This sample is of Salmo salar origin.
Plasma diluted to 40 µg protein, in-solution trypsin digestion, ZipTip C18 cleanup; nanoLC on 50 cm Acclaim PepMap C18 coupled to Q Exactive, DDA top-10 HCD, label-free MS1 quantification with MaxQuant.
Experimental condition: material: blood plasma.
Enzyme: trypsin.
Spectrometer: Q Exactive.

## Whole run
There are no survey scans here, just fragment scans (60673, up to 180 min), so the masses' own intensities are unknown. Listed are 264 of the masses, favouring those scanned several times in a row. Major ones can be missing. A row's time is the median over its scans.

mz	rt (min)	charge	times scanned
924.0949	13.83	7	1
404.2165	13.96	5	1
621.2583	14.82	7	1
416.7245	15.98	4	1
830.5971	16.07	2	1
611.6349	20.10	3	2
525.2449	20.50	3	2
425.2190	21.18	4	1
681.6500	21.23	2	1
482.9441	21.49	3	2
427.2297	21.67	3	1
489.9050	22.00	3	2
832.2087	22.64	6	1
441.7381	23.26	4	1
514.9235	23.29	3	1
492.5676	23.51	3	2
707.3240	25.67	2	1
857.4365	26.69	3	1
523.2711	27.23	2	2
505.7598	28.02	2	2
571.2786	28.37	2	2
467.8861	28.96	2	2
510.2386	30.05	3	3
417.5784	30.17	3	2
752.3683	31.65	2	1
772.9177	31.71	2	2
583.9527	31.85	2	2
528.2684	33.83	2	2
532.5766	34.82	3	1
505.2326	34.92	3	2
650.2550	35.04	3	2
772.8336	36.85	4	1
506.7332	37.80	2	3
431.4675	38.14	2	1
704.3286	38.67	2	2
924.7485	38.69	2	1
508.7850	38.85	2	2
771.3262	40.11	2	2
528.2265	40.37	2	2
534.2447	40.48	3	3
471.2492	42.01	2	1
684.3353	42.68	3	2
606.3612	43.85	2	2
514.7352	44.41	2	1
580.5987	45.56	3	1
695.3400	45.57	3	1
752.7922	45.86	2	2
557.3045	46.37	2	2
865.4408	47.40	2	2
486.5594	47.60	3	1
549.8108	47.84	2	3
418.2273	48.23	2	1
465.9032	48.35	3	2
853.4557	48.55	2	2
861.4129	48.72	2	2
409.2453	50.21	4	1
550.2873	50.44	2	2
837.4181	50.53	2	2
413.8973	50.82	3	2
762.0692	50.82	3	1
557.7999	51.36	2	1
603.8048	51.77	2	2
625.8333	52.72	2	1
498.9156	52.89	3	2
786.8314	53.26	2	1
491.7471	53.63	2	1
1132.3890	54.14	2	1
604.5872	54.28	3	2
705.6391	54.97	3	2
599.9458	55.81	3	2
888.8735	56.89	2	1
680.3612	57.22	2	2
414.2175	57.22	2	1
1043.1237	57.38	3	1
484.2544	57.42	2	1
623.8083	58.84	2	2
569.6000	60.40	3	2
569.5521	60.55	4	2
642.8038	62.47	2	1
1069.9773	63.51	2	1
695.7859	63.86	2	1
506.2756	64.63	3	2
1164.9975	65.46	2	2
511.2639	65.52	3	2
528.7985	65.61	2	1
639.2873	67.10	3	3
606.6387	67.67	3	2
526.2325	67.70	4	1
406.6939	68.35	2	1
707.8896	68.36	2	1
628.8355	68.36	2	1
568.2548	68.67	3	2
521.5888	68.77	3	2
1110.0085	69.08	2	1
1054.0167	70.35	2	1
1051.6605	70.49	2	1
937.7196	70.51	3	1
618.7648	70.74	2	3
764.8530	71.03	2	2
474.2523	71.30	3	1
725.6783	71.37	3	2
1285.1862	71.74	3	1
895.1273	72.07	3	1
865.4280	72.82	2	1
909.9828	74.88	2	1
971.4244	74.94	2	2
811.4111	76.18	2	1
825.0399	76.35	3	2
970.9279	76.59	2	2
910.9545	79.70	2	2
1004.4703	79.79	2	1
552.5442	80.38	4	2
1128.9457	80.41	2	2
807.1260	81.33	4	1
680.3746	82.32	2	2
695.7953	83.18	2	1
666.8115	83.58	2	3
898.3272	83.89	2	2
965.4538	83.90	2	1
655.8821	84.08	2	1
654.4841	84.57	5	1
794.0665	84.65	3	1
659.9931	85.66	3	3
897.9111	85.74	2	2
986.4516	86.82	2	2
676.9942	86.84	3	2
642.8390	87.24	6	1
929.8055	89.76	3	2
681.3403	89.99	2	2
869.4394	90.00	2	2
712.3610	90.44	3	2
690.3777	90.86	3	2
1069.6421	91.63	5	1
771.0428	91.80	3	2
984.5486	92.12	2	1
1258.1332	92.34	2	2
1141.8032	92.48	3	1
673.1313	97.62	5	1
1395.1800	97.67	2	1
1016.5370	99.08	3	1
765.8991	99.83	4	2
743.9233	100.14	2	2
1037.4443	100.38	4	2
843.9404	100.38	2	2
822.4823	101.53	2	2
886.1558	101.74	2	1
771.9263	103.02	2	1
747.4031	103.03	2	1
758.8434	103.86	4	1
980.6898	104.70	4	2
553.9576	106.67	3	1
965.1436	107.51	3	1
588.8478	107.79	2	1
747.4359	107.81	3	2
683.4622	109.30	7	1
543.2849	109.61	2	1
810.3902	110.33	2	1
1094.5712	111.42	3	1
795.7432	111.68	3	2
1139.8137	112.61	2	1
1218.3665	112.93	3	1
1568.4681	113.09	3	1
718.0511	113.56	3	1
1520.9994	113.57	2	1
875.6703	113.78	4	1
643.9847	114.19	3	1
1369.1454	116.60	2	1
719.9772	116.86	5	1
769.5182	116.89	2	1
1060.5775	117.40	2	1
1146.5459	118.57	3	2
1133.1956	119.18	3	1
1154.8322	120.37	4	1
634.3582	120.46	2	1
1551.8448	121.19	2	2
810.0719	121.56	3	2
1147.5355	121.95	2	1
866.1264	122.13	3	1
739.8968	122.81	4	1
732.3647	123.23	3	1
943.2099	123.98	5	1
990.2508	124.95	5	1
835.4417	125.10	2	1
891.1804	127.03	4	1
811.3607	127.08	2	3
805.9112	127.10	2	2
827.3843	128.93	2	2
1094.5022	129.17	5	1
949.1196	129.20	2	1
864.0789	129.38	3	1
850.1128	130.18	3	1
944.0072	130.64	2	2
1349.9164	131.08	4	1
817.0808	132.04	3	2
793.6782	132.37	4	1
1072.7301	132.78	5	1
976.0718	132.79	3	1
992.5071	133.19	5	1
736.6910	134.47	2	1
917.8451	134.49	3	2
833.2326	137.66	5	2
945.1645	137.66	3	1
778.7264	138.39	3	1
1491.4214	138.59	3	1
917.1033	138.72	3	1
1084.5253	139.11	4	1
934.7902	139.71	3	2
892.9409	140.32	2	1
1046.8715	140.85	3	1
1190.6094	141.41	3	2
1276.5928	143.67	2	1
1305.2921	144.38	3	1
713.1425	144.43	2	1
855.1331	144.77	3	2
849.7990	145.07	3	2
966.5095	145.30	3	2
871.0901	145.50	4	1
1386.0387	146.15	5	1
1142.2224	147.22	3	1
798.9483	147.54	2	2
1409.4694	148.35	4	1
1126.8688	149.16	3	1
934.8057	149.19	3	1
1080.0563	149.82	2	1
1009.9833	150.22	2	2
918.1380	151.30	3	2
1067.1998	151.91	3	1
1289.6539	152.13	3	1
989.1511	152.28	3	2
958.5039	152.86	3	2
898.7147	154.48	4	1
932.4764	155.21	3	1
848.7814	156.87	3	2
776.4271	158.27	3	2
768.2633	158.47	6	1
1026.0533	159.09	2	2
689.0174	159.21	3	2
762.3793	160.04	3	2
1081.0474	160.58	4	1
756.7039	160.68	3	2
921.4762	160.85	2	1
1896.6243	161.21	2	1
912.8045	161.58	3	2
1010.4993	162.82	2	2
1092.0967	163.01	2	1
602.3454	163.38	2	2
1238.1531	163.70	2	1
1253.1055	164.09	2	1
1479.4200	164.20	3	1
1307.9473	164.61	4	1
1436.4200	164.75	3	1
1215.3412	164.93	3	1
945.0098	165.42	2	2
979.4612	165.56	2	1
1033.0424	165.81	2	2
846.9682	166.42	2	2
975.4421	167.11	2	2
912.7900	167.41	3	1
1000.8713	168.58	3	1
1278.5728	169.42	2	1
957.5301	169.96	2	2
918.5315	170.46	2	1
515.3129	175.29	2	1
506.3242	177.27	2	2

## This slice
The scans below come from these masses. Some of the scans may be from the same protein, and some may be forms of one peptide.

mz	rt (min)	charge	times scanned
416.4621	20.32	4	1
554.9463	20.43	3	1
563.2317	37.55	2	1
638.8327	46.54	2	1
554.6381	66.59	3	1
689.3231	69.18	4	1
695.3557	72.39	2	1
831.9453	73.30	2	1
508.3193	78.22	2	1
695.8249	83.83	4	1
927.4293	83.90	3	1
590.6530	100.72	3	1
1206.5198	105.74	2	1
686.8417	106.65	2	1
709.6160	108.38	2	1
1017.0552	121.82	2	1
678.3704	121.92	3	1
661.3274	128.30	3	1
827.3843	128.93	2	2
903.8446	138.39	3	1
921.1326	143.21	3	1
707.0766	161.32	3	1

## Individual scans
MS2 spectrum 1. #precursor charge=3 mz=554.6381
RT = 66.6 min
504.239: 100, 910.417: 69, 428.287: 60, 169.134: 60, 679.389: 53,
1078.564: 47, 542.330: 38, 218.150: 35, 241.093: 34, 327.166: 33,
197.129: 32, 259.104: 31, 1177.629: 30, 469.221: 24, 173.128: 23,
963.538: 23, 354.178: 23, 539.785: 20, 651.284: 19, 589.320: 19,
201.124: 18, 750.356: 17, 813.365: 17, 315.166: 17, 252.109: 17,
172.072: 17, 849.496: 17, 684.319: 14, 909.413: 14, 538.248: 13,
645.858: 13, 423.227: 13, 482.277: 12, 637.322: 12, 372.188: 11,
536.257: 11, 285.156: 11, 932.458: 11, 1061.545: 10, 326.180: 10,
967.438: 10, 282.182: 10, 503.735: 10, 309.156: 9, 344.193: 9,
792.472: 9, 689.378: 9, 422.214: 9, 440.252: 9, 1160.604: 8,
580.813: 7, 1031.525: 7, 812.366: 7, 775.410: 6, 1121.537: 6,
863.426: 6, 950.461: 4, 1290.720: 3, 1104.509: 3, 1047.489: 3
Leading candidate: IGNSLVDNGIHNPLAK
Confidence: confident, 99%
Runners-up: -
Source protein: Uncharacterized protein isoform X1 (LOC106581121, A0A1S3NSH8)
Ion assignments:
mz,ion
201.12,y2-NH3
218.15,y2
241.09,int. GNS-H2O
259.10,int. GNS
282.18,int. PLA
285.16,b3
315.17,int. NSL
344.19,a4
354.18,b4-H2O
372.19,b4
422.21,int. NGIH
428.29,y4
482.28,y9(2+)
539.79,y10(2+)
542.33,y5
580.81,y11-NH3(2+)
589.32,y11(2+)
645.86,y12(2+)
679.39,y6
689.38,y13(2+)
792.47,y7
849.50,y8
963.54,y9
1061.55,y10-NH3
1078.56,y10
1160.60,y11-NH3
1177.63,y11
1290.72,y12

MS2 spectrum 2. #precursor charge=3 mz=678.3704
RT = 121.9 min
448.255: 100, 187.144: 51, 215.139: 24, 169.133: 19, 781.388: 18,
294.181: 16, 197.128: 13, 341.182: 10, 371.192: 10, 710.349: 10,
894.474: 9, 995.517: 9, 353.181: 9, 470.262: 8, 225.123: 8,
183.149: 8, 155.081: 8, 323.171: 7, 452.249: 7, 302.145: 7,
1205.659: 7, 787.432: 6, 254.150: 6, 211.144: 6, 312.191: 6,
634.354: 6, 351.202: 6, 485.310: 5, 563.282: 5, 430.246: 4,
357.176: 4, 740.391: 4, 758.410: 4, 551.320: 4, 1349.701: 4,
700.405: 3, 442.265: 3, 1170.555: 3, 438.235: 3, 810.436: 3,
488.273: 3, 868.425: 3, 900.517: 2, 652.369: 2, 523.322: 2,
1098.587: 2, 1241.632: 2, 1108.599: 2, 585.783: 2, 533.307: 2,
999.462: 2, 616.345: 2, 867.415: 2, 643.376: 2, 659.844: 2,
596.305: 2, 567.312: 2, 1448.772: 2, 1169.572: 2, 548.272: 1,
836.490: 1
Leading candidate: TISSVPVGSPLTLAFDPGFK
Confidence: confident, 99%
Runners-up: -
Source protein: a variant or close relative of Uncharacterized protein isoform X1 (LOC106581121, A0A1S3NSH8)
Ion assignments:
mz,ion
155.08,int. PG
183.15,int. PL-CO
187.14,a2
197.13,b2-H2O
211.14,int. PL
215.14,b2
254.15,int. PVG
294.18,y2
312.19,int. PLT
341.18,int. PVGS
351.20,y3
371.19,b4-H2O
430.25,y4-H2O
438.24,int. PVGSP
448.26,y4
470.26,b5-H2O
488.27,b5
551.32,int. PVGSPL
563.28,y5
567.31,b6-H2O
710.35,y6
781.39,y7
810.44,b9-H2O
894.47,y8
995.52,y9
1108.60,y10
1205.66,y11
1349.70,y13
1448.77,y14

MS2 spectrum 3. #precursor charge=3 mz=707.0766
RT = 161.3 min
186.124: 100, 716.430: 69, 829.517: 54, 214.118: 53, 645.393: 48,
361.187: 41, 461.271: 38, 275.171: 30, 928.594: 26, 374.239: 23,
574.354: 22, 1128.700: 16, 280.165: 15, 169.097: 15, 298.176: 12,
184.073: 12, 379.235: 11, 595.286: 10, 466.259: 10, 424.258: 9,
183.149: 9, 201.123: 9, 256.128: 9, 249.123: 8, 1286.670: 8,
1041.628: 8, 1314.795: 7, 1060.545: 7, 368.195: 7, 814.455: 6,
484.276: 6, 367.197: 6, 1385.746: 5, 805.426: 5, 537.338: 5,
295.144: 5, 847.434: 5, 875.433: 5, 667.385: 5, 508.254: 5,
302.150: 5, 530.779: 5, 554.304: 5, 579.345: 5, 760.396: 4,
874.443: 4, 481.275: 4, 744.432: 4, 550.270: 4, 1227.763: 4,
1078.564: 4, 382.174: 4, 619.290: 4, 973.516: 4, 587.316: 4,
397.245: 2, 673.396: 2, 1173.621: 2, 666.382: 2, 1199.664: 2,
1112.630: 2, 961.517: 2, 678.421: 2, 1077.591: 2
Leading candidate: NVFFSPLSVSLVLAALSVGAK
Confidence: confident, 99%
Runners-up: -
Source protein: Thyroxine-binding globulin (LOC106585699, A0A1S3PJY5)
Ion assignments:
mz,ion
186.12,a2
201.12,y2-NH3
214.12,b2
275.17,y3
280.17,int. SPL-H2O
295.14,int. FF
298.18,int. SPL
361.19,b3
374.24,y4
382.17,int. FFS
397.25,int. PLSV
461.27,y5
484.28,int. PLSVS
508.25,b4
574.35,y6
595.29,b5
645.39,y7
716.43,y8
805.43,b7
829.52,y9
874.44,b8-H2O
875.43,b8-NH3
973.52,b9-H2O
1060.55,b10-H2O
1078.56,b10
1128.70,y12
1173.62,b11-H2O
1227.76,y13
1314.80,y14
Likely co-fragmented peptide: EFVNFVVSSALNFIEHLR [z=3] - y4 554.30, y5 667.39, y6 814.46, y12 1385.75

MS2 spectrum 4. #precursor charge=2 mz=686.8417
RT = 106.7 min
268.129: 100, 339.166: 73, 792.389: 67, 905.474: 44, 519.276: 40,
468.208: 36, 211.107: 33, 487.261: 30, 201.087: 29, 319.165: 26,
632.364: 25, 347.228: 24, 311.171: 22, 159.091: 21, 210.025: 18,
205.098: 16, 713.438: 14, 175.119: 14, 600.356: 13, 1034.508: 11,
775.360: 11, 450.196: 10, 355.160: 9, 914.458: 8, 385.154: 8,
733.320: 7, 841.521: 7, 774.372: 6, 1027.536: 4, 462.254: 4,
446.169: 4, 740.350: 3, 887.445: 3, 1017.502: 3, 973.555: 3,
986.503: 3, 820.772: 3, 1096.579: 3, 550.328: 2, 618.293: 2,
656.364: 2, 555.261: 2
Leading candidate: LN[Ammonia-loss]GAEIC[Carbamidomethyl]IGDSLK
Confidence: likely, 75%
Runners-up: other (unlikely, 25%)
Source protein: Uncharacterized protein isoform X1 (LOC106581121, A0A1S3NSH8), if the peptide is right
Ion assignments:
mz,ion
201.09,int. AE
211.11,b2
268.13,b3
311.17,a4
339.17,b4
347.23,y3
446.17,int. C[Carbamidomethyl]IGD
450.20,b5-H2O
462.25,y4
468.21,b5
519.28,y5
632.36,y6
774.37,y7-H2O
775.36,y7-NH3
792.39,y7
905.47,y8
1034.51,y9

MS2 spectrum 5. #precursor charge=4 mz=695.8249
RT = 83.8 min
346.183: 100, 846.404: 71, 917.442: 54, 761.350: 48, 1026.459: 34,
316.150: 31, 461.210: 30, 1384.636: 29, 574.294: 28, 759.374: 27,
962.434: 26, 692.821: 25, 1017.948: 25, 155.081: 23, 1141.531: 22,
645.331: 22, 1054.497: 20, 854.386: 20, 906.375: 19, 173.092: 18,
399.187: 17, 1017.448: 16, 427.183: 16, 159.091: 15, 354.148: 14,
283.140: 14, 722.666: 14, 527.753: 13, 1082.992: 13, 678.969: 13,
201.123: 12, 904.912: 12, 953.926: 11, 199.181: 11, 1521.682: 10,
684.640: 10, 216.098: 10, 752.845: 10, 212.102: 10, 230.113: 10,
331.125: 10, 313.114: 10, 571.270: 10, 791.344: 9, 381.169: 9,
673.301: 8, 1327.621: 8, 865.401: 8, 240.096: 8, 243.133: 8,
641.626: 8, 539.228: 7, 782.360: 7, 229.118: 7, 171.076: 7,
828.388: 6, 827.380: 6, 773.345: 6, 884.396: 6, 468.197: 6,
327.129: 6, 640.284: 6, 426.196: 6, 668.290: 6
Leading candidate: ATQSDLIENTWHGWSHASNAIDGNR
Confidence: confident, 99%
Runners-up: -
Source protein: Uncharacterized protein isoform X1 (LOC106581121, A0A1S3NSH8)
Ion assignments:
mz,ion
155.08,b2-H2O
159.09,immonium W
173.09,b2
201.12,int. DL-CO
212.10,int. TQ-H2O
216.10,int. QS
229.12,int. DL
230.11,int. TQ
243.13,int. IE
283.14,b3-H2O
313.11,int. QSD-H2O
316.15,int. SDL
331.13,int. QSD
346.18,y3
381.17,int. WHG
461.21,y4
468.20,int. HGWS
527.75,y10(2+)
571.27,y11(2+)
574.29,y5
641.63,y17(3+)
645.33,y6
684.64,y18(3+)
692.82,y13(2+)
759.37,y7
761.35,y14(2+)
827.38,y22(3+)
828.39,y8-H2O
846.40,y8
854.39,y15(2+)
904.91,y16(2+)
917.44,y9
1017.45,y18-H2O(2+)
1017.95,y18-NH3(2+)
1026.46,y18(2+)
1054.50,y10
1082.99,y19(2+)
1141.53,y11
1327.62,y12
1384.64,y13
1521.68,y14

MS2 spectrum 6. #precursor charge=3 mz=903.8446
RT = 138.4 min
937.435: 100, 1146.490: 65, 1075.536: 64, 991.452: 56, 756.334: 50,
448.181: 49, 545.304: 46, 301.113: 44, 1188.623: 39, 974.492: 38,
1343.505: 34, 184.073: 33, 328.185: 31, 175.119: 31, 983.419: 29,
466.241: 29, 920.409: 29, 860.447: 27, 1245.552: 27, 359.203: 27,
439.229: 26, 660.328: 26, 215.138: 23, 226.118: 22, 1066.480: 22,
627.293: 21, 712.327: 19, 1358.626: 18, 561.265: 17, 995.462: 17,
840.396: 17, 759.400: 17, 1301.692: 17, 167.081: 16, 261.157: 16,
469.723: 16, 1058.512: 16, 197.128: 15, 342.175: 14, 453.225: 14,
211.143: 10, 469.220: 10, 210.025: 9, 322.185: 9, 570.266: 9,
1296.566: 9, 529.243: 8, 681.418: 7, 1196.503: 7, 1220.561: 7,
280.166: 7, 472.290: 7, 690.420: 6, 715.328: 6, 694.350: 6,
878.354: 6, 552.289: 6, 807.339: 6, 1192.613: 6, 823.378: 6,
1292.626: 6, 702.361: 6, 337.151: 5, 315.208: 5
Leading candidate: VDLLKTYKVFSIIITNTVDSVPSR as its M+1 isotope
Confidence: probable, 90%
Runners-up: -
Source protein: Uncharacterized protein isoform X1 (LOC106581121, A0A1S3NSH8)
Ion assignments:
mz,ion
175.12,y1
328.19,b3
342.18,y3-NH3
359.20,y3
545.30,y5
660.33,y6
759.40,y7
860.45,y8
974.49,y9
1058.51,y10-NH3
1075.54,y10
1188.62,y11

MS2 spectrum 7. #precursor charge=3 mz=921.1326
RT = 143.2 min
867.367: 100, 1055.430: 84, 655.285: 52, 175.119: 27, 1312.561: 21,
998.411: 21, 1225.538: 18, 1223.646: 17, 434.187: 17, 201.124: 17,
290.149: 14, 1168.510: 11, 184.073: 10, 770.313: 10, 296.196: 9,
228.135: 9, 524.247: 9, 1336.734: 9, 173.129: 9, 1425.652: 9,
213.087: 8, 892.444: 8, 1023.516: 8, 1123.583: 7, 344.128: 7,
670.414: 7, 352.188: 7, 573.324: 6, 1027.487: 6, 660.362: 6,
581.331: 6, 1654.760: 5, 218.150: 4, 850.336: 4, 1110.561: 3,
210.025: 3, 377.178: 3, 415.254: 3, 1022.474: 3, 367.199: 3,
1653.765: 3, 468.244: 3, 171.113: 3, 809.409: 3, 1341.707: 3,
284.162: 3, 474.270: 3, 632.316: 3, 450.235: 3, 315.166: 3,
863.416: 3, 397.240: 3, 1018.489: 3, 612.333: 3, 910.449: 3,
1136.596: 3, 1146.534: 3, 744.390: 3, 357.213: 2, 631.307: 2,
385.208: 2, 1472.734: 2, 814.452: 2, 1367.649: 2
Leading candidate: LSITTTYSLKDILSGIGMPDMFSDR
Confidence: confident, 99%
Runners-up: -
Source protein: Thyroxine-binding globulin (LOC106585699, A0A1S3PJY5)
Ion assignments:
mz,ion
171.11,int. GI
173.13,a2
175.12,y1
201.12,b2
213.09,int. PD
228.14,int. GIG
290.15,y2
296.20,b3-H2O
315.17,int. SGIG
344.13,int. MPD
357.21,int. LKD
377.18,y3
397.24,b4-H2O
415.25,b4
434.19,y7(2+)
524.25,y4
612.33,b11(2+)
655.29,y5
660.36,b12-NH3(2+)
770.31,y6
850.34,y7-NH3
867.37,y7
998.41,y8
1055.43,y9
1110.56,b21-H2O(2+)
1168.51,y10
1223.65,b11
1225.54,y11
1312.56,y12
1336.73,b12
1425.65,y13
1653.77,y15
1654.76,y15 13C

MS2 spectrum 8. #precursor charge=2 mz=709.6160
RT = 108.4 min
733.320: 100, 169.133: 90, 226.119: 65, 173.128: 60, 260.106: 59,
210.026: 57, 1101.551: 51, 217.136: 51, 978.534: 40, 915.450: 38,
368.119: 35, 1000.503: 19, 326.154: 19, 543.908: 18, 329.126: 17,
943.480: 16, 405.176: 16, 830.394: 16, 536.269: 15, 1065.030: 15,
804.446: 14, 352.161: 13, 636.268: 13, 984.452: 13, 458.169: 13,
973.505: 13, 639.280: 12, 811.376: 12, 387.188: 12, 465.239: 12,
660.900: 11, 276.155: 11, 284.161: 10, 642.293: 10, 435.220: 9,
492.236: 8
Leading candidate: unassigned

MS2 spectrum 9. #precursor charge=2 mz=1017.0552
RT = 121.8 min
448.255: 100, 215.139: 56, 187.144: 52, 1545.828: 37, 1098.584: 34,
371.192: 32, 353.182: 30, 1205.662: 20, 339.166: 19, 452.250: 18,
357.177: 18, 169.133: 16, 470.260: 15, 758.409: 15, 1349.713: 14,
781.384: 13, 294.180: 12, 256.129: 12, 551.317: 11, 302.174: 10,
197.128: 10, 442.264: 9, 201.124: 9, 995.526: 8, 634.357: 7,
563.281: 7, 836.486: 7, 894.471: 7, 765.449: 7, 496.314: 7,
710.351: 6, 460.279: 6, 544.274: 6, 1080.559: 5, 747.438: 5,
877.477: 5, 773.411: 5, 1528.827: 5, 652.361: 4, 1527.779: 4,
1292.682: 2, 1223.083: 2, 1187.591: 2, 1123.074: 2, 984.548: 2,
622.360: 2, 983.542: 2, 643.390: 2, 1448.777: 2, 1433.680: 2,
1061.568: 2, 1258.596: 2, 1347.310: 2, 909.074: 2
Same neutral mass as scan 2, at another charge and at about the same time. Shared peaks include that scan's y5, y6, y7, y8, y9, y11, y13 and y14.
Leading candidate: TISSVPVGSPLTLAFDPGFK
Confidence: confident, 99%
Runners-up: -
Source protein: a variant or close relative of Uncharacterized protein isoform X1 (LOC106581121, A0A1S3NSH8)
Ion assignments:
mz,ion
187.14,a2
197.13,b2-H2O
201.12,int. IS
215.14,b2
294.18,y2
302.17,b3
371.19,b4-H2O
448.26,y4
470.26,b5-H2O
496.31,int. PLTLA
551.32,int. PVGSPL
563.28,y5
710.35,y6
773.41,y15(2+)
781.38,y7
894.47,y8
995.53,y9
1205.66,y11
1292.68,y12
1349.71,y13
1448.78,y14
1528.83,y15-NH3
1545.83,y15

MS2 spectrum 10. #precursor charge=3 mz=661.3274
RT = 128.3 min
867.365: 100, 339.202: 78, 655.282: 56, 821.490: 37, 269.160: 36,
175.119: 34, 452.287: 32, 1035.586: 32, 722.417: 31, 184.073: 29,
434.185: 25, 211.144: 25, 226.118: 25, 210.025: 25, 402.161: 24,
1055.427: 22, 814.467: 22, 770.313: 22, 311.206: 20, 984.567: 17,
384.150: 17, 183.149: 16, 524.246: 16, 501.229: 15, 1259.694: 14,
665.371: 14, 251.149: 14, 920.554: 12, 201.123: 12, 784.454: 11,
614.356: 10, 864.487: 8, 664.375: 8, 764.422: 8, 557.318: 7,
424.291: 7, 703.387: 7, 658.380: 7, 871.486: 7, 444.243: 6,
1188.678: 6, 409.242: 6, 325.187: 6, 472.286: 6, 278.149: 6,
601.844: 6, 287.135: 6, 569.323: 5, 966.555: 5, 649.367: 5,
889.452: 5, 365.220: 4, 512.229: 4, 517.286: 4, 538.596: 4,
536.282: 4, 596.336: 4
Relative to scan 7, this peptide measures about 779.42 Da lighter. Shared peaks include scan 7's y1, y4, y5, y6, y7, y7(2+) and y9.
Leading candidate: SLKDILSGIGMPDMFSDR
Confidence: confident, 99%
Runners-up: -
Source protein: Thyroxine-binding globulin (LOC106585699, A0A1S3PJY5)
Ion assignments:
mz,ion
175.12,y1
201.12,b2
311.21,b3-H2O
434.19,y7(2+)
444.24,b4
524.25,y4
655.28,y5
770.31,y6
814.47,b8
867.37,y7
966.56,b10-H2O
984.57,b10
1055.43,y9

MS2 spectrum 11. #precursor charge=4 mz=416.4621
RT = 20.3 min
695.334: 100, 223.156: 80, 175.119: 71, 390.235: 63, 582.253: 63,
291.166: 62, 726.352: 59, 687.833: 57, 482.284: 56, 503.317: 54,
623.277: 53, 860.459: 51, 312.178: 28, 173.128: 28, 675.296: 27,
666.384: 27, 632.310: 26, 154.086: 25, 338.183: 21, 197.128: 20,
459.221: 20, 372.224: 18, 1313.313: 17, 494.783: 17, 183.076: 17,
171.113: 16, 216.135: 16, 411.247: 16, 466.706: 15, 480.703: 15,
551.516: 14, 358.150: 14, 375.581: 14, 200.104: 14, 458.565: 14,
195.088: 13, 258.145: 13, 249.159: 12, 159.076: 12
Leading candidate: VTAQC[Carbamidomethyl]DKGHYIVGSK
Confidence: confident, 98%
Runners-up: -
Source protein: C4b-binding protein alpha chain-like isoform X1 (LOC106612146, A0ABM3FA09)
Ion assignments:
mz,ion
173.13,a2
216.14,y2-H2O
291.17,y3
358.15,int. GHY
372.22,y4-H2O
390.24,y4
494.78,y9(2+)
503.32,y5
632.31,y11(2+)
666.38,y6
687.83,y12-NH3(2+)
860.46,y8

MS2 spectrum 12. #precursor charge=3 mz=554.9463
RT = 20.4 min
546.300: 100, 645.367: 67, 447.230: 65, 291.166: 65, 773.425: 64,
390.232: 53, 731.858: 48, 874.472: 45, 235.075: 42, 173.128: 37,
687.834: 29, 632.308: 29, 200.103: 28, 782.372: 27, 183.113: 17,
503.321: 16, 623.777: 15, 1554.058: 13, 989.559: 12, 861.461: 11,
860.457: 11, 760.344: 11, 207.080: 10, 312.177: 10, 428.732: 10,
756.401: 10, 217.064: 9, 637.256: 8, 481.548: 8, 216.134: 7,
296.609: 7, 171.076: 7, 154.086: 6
The same neutral mass as scan 11, at another charge and at about the same time. The peaks in common include that scan's y3, y4, y5, y8 and y11(2+).
Leading candidate: VTAQC[Carbamidomethyl]DKGHYIVGSK
Confidence: confident, 99%
Runners-up: -
Source protein: C4b-binding protein alpha chain-like isoform X1 (LOC106612146, A0ABM3FA09)
Ion assignments:
mz,ion
173.13,a2
183.11,b2-H2O
216.13,y2-H2O
291.17,y3
390.23,y4
503.32,y5
632.31,y11(2+)
687.83,y12-NH3(2+)
731.86,y13(2+)
782.37,y14(2+)
860.46,y8
861.46,y8 13C
Likely co-fragmented peptide: M[Oxidation]STQVVSGGAR [z=2] - b2 235.08, y5 447.23, y6 546.30, y7 645.37, y8 773.43, y9 874.47

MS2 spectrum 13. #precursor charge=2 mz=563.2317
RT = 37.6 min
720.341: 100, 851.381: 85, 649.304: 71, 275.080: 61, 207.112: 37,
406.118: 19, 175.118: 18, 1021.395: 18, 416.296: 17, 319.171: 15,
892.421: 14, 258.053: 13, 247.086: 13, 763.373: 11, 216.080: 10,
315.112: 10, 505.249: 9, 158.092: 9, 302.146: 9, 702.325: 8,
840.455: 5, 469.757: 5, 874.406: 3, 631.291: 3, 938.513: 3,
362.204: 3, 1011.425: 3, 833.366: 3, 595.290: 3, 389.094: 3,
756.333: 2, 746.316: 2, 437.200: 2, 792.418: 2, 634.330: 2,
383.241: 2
Leading candidate: NC[Carbamidomethyl]MASGWSGR
Confidence: confident, 99%
Runners-up: -
Source protein: C4b-binding protein alpha chain-like isoform X1 (LOC106612146, A0ABM3FA09)
Ion assignments:
mz,ion
158.09,y1-NH3
175.12,y1
247.09,a2
258.05,b2-NH3
275.08,b2
302.15,y3-NH3
319.17,y3
389.09,b3-NH3
406.12,b3
505.25,y4
631.29,y6-H2O
649.30,y6
702.33,y7-H2O
720.34,y7
833.37,y8-H2O
851.38,y8

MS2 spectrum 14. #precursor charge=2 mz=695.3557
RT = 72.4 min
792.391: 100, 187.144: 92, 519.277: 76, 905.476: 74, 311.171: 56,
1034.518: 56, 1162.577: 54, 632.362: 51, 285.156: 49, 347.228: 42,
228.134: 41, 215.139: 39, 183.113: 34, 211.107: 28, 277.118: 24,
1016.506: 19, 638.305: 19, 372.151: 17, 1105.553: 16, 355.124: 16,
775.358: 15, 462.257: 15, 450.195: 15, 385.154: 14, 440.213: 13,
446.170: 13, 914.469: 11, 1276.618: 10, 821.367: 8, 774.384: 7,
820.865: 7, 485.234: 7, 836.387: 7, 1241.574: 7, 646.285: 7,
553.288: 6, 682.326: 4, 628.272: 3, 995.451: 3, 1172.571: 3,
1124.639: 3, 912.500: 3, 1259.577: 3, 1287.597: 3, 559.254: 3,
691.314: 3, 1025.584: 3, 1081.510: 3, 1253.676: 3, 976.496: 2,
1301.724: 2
Leading candidate: LNGAEIC[Carbamidomethyl]IGDSLK
Confidence: confident, 99%
Runners-up: -
Source protein: Uncharacterized protein isoform X1 (LOC106581121, A0A1S3NSH8)
Ion assignments:
mz,ion
211.11,b2-NH3
228.13,b2
285.16,b3
347.23,y3
372.15,int. NGAE
446.17,int. C[Carbamidomethyl]IGD
462.26,y4
485.23,b5
519.28,y5
632.36,y6
774.38,y7-H2O
775.36,y7-NH3
792.39,y7
905.48,y8
1016.51,y9-H2O
1034.52,y9
1105.55,y10
1162.58,y11
1276.62,y12

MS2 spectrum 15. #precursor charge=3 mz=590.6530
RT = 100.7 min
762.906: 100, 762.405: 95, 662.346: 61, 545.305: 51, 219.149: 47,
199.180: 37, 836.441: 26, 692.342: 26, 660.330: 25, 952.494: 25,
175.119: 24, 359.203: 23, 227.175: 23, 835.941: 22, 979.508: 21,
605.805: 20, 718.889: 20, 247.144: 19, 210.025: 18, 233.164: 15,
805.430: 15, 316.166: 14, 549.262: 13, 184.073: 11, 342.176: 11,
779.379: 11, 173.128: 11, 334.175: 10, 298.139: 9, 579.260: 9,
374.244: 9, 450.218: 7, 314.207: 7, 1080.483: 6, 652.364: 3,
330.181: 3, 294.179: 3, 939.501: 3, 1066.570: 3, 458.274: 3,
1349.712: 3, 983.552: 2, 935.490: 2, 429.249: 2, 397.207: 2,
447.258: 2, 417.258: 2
Leading candidate: VFSIIITNTVDSVPSR, carrying a sodium ion in place of a proton (+21.982 Da) at an undetermined site
Confidence: probable, 90%
Runners-up: -
Source protein: Uncharacterized protein isoform X1 (LOC106581121, A0A1S3NSH8)
Ion assignments:
mz,ion
175.12,y1
199.18,int. II-CO
219.15,a2
227.18,int. II
247.14,b2
314.21,int. SII
316.17,b3-H2O
334.18,b3
342.18,y3-NH3
359.20,y3
429.25,b4-H2O
447.26,b4
458.27,y4
545.31,y5
549.26,y10(2+)
605.81,y11(2+)
662.35,y12(2+)
718.89,y13(2+)
762.41,y14(2+)
762.91,y14(2+) 13C
835.94,y15(2+)
836.44,y15(2+) 13C
1080.48,y10-NH3

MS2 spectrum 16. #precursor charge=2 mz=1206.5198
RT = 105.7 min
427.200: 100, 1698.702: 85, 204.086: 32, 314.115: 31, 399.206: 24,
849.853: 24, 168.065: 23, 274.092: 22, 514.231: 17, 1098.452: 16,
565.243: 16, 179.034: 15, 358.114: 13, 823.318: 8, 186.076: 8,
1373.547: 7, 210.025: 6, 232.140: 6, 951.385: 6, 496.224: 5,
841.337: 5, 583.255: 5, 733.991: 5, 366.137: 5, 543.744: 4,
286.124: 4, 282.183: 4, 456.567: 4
Leading candidate: C[Pyro-carbamidomethyl]AVISSIPGGNSSTFQC[Carbamidomethyl]NGMEGR
Confidence: possible, 40%
Runners-up: other (possible, 60%)
Source protein: Uncharacterized protein isoform X1 (LOC106581121, A0A1S3NSH8), if the peptide is right
Ion assignments:
mz,ion
232.14,y2
286.12,a3
314.12,b3
399.21,a4
427.20,b4
496.22,b5-H2O
514.23,b5
583.26,b6-H2O
823.32,y7
841.34,y16-NH3(2+)
849.85,y16(2+)
951.39,y8
1098.45,y9
1373.55,y12
1698.70,y16

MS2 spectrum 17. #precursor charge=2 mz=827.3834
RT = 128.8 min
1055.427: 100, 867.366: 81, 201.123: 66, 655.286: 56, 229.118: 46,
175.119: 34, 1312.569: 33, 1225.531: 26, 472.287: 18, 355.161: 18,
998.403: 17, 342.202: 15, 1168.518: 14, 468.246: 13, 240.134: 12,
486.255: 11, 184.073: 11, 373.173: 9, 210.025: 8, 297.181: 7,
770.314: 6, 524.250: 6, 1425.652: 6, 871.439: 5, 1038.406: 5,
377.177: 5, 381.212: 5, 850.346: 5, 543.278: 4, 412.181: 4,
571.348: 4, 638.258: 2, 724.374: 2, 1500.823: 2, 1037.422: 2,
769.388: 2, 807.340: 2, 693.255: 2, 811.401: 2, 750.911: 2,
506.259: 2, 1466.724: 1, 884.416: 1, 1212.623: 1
Against scan 10, the neutral mass is about 328.21 Da lighter. Shared peaks include scan 10's y1, y4, y5, y6, y7 and y9. Moved by the same mass: that scan's b8 to 486.26 (b5 here).
Leading candidate: DILSGIGMPDMFSDR
Confidence: confident, 99%
Runners-up: -
Source protein: Thyroxine-binding globulin (LOC106585699, A0A1S3PJY5)
Ion assignments:
mz,ion
175.12,y1
201.12,a2
229.12,b2
342.20,b3
377.18,y3
468.25,b5-H2O
486.26,b5
524.25,y4
638.26,y5-NH3
655.29,y5
693.26,int. PDMFSD
769.39,b8-H2O
770.31,y6
850.35,y7-NH3
867.37,y7
998.40,y8
1037.42,y9-H2O
1038.41,y9-NH3
1055.43,y9
1168.52,y10
1225.53,y11
1312.57,y12
1425.65,y13

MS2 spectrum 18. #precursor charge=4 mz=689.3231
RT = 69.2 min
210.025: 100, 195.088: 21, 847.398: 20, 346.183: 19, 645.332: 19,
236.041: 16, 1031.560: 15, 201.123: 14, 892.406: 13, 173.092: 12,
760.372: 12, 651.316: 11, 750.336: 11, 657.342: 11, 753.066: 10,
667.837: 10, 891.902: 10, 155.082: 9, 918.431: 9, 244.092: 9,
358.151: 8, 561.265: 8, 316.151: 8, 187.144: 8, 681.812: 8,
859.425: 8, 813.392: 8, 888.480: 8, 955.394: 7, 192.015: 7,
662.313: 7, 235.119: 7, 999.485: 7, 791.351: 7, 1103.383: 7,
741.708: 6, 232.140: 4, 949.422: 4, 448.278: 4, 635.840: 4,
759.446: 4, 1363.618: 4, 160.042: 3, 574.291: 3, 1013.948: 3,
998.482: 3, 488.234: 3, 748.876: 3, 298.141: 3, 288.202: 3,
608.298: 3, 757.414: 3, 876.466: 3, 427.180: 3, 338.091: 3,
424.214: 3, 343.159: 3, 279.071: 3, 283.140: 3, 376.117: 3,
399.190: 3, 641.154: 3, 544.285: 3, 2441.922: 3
Leading candidate: ATQSDLIENPWHGYSHASN[Deamidated]AIDGNR
Confidence: probable, 90%
Runners-up: -
Source protein: a variant or close relative of Uncharacterized protein isoform X1 (LOC106581121, A0A1S3NSH8)
Ion assignments:
mz,ion
155.08,b2-H2O
173.09,b2
283.14,b3-H2O
298.14,int. SDL-H2O
316.15,int. SDL
346.18,y3
358.15,int. HGY
574.29,y5
645.33,y6
681.81,y13(2+)
750.34,y14(2+)
847.40,y8
891.90,y16(2+)
892.41,y16(2+) 13C
918.43,y9

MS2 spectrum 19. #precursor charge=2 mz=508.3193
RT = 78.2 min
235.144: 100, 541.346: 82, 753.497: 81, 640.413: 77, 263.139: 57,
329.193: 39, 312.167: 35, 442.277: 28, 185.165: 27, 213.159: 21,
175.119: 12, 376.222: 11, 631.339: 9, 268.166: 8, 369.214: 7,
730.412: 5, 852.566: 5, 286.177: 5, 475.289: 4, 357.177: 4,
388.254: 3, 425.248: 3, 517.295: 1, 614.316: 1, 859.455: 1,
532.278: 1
Leading candidate: YVIVVIPGR
Confidence: confident, 99%
Runners-up: -
Source protein: a variant or close relative of Uncharacterized protein isoform X1 (LOC106581121, A0A1S3NSH8)
Ion assignments:
mz,ion
175.12,y1
185.17,int. VI-CO
213.16,int. VI
235.14,a2
263.14,b2
268.17,int. IPG
312.17,y3-NH3
329.19,y3
376.22,b3
425.25,y4-NH3
442.28,y4
475.29,b4
541.35,y5
640.41,y6
753.50,y7
852.57,y8

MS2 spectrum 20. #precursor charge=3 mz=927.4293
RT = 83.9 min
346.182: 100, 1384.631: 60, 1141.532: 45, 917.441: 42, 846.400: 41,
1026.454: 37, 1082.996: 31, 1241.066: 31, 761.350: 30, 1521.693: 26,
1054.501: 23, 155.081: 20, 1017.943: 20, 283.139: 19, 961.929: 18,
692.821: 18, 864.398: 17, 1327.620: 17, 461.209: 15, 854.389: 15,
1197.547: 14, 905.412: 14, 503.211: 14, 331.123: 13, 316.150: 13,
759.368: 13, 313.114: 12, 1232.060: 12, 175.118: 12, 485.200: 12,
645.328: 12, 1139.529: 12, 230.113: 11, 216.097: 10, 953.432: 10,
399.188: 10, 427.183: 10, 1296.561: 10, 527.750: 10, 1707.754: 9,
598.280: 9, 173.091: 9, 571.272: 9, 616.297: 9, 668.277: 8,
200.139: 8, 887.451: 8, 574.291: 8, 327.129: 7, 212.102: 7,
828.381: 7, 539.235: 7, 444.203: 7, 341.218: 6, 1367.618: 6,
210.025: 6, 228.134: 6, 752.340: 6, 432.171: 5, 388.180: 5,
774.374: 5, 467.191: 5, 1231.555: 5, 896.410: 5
Same neutral mass as scan 5, at another charge and at about the same time. Shared peaks include that scan's y12, y13, y13(2+), y14, y14(2+), y15(2+), y18(2+) and y19(2+).
Leading candidate: ATQSDLIENTWHGWSHASNAIDGNR
Confidence: confident, 99%
Runners-up: -
Source protein: Uncharacterized protein isoform X1 (LOC106581121, A0A1S3NSH8)
Ion assignments:
mz,ion
155.08,b2-H2O
173.09,b2
175.12,y1
212.10,int. TQ-H2O
216.10,int. QS
230.11,int. TQ
283.14,b3-H2O
313.11,int. QSD-H2O
316.15,int. SDL
331.12,int. QSD
346.18,y3
388.18,b4
432.17,int. TQSD
461.21,y4
485.20,b5-H2O
503.21,b5
527.75,y10(2+)
539.24,int. NTWH
571.27,y11(2+)
574.29,y5
598.28,b6-H2O
616.30,b6
645.33,y6
692.82,y13(2+)
752.34,y14-H2O(2+)
759.37,y7
761.35,y14(2+)
828.38,y8-H2O
846.40,y8
854.39,y15(2+)
896.41,y16-NH3(2+)
917.44,y9
953.43,y17-NH3(2+)
961.93,y17(2+)
1017.94,y18-NH3(2+)
1026.45,y18(2+)
1054.50,y10
1083.00,y19(2+)
1139.53,y20(2+)
1141.53,y11
1231.56,y22-H2O(2+)
1232.06,y22-NH3(2+)
1327.62,y12
1367.62,y13-NH3
1384.63,y13
1521.69,y14
1707.75,y15

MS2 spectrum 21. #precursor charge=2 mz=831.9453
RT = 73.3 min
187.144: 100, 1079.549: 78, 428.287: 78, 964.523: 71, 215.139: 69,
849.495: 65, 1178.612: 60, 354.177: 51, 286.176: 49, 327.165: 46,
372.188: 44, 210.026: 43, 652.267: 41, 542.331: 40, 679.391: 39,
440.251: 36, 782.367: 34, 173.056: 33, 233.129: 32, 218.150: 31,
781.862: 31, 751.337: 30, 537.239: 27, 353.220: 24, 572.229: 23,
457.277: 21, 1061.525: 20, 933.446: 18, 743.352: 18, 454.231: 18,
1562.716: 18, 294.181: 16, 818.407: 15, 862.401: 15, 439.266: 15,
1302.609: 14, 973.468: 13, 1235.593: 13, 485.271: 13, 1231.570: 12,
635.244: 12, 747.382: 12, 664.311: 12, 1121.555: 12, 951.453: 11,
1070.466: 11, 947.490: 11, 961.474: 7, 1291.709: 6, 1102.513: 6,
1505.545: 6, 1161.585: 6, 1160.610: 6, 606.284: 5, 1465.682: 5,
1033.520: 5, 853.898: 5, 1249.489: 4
Against scan 1, the neutral mass is about 0.98 Da heavier. The peaks in common include that scan's b4, y2, y4, y5, y6 and y8. Moved by the same mass: that scan's y9 to 964.52, y10 to 1079.55, y11 to 1178.61, y12 to 1291.71.
Leading candidate: IGNSLVDN[Deamidated]GIHNPLAK
Confidence: confident, 99%
Runners-up: -
Source protein: Uncharacterized protein isoform X1 (LOC106581121, A0A1S3NSH8)
Ion assignments:
mz,ion
173.06,int. N[Deamidated]G
218.15,y2
354.18,b4-H2O
372.19,b4
428.29,y4
457.28,a5
485.27,b5
542.33,y5
679.39,y6
849.50,y8
947.49,y9-NH3
964.52,y9
1079.55,y10
1121.56,b11
1160.61,y11-H2O
1161.59,y11-NH3
1178.61,y11
1235.59,b12
1291.71,y12

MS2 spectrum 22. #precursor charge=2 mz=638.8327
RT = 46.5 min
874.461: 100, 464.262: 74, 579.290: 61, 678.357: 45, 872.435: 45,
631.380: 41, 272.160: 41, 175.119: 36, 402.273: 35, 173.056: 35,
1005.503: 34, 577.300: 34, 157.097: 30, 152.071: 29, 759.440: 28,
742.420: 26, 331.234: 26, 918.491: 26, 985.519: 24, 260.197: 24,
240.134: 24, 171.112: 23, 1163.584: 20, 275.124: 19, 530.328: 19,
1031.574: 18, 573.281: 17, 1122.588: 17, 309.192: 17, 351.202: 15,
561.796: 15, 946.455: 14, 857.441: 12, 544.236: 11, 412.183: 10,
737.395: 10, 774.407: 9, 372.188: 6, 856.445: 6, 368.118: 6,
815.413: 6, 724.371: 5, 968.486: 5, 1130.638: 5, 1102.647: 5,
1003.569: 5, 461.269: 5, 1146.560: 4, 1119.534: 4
Leading candidate: LGTMDQTQAALK
Confidence: confident, 99%
Runners-up: -
Source protein: Complement C1q-like protein 2 (LOC106563105, A0A1S3KZ01)
Ion assignments:
mz,ion
171.11,b2
260.20,y2
272.16,b3
331.23,y3
372.19,int. TQAA
402.27,y4
530.33,y5
573.28,y11-H2O(2+)
631.38,y6
759.44,y7
856.45,y8-H2O
857.44,y8-NH3
874.46,y8
1005.50,y9
1163.58,y11

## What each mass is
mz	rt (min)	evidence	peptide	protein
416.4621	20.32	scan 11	VTAQC[Carbamidomethyl]DKGHYIVGSK	C4b-binding protein alpha chain-like isoform X1 (A0ABM3FA09)
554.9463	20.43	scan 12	VTAQC[Carbamidomethyl]DKGHYIVGSK	C4b-binding protein alpha chain-like isoform X1 (A0ABM3FA09)
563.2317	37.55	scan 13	NC[Carbamidomethyl]MASGWSGR	C4b-binding protein alpha chain-like isoform X1 (A0ABM3FA09)
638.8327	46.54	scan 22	LGTMDQTQAALK	Complement C1q-like protein 2 (A0A1S3KZ01)
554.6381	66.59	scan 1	IGNSLVDNGIHNPLAK	Uncharacterized protein isoform X1 (A0A1S3NSH8)
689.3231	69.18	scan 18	ATQSDLIENPWHGYSHASN[Deamidated]AIDGNR	a variant or close relative of Uncharacterized protein isoform X1 (A0A1S3NSH8)
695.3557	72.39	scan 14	LNGAEIC[Carbamidomethyl]IGDSLK	Uncharacterized protein isoform X1 (A0A1S3NSH8)
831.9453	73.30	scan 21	IGNSLVDN[Deamidated]GIHNPLAK	Uncharacterized protein isoform X1 (A0A1S3NSH8)
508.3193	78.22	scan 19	YVIVVIPGR	a variant or close relative of Uncharacterized protein isoform X1 (A0A1S3NSH8)
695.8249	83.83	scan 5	ATQSDLIENTWHGWSHASNAIDGNR	Uncharacterized protein isoform X1 (A0A1S3NSH8)
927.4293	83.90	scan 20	ATQSDLIENTWHGWSHASNAIDGNR	Uncharacterized protein isoform X1 (A0A1S3NSH8)
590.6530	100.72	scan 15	VFSIIITNTVDSVPSR plus a sodium ion in place of a proton (+21.982 Da), site not determined	Uncharacterized protein isoform X1 (A0A1S3NSH8)
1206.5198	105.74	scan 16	C[Pyro-carbamidomethyl]AVISSIPGGNSSTFQC[Carbamidomethyl]NGMEGR (only a guess)	Uncharacterized protein isoform X1 (A0A1S3NSH8), if the peptide is right
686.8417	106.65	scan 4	LN[Ammonia-loss]GAEIC[Carbamidomethyl]IGDSLK (uncertain)	Uncharacterized protein isoform X1 (A0A1S3NSH8), if the peptide is right
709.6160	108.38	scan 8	unknown	-
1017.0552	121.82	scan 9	TISSVPVGSPLTLAFDPGFK	a variant or close relative of Uncharacterized protein isoform X1 (A0A1S3NSH8)
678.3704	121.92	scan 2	TISSVPVGSPLTLAFDPGFK	a variant or close relative of Uncharacterized protein isoform X1 (A0A1S3NSH8)
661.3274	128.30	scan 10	SLKDILSGIGMPDMFSDR	Thyroxine-binding globulin (A0A1S3PJY5)
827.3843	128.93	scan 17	DILSGIGMPDMFSDR	Thyroxine-binding globulin (A0A1S3PJY5)
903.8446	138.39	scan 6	VDLLKTYKVFSIIITNTVDSVPSR as its M+1 isotope	Uncharacterized protein isoform X1 (A0A1S3NSH8)
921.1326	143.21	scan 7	LSITTTYSLKDILSGIGMPDMFSDR	Thyroxine-binding globulin (A0A1S3PJY5)
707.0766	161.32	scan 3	NVFFSPLSVSLVLAALSVGAK	Thyroxine-binding globulin (A0A1S3PJY5)

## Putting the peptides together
- Scans 1, 2, 5, 6, 9, 14, 15, 18, 19, 20 and 21: 8 peptides of Uncharacterized protein isoform X1 (LOC106581121, A0A1S3NSH8) or of its close relatives. Scans 4 and 16 may belong here too.
- Scans 3, 7, 10 and 17: 4 peptides of Thyroxine-binding globulin (LOC106585699, A0A1S3PJY5). These scans cover residues 154-174 and 394-418 of its 499 residues.
- Scans 11, 12 and 13: 2 peptides of C4b-binding protein alpha chain-like isoform X1 (LOC106612146, A0ABM3FA09). These scans cover residues 114-128 and 131-140 of its 313 residues.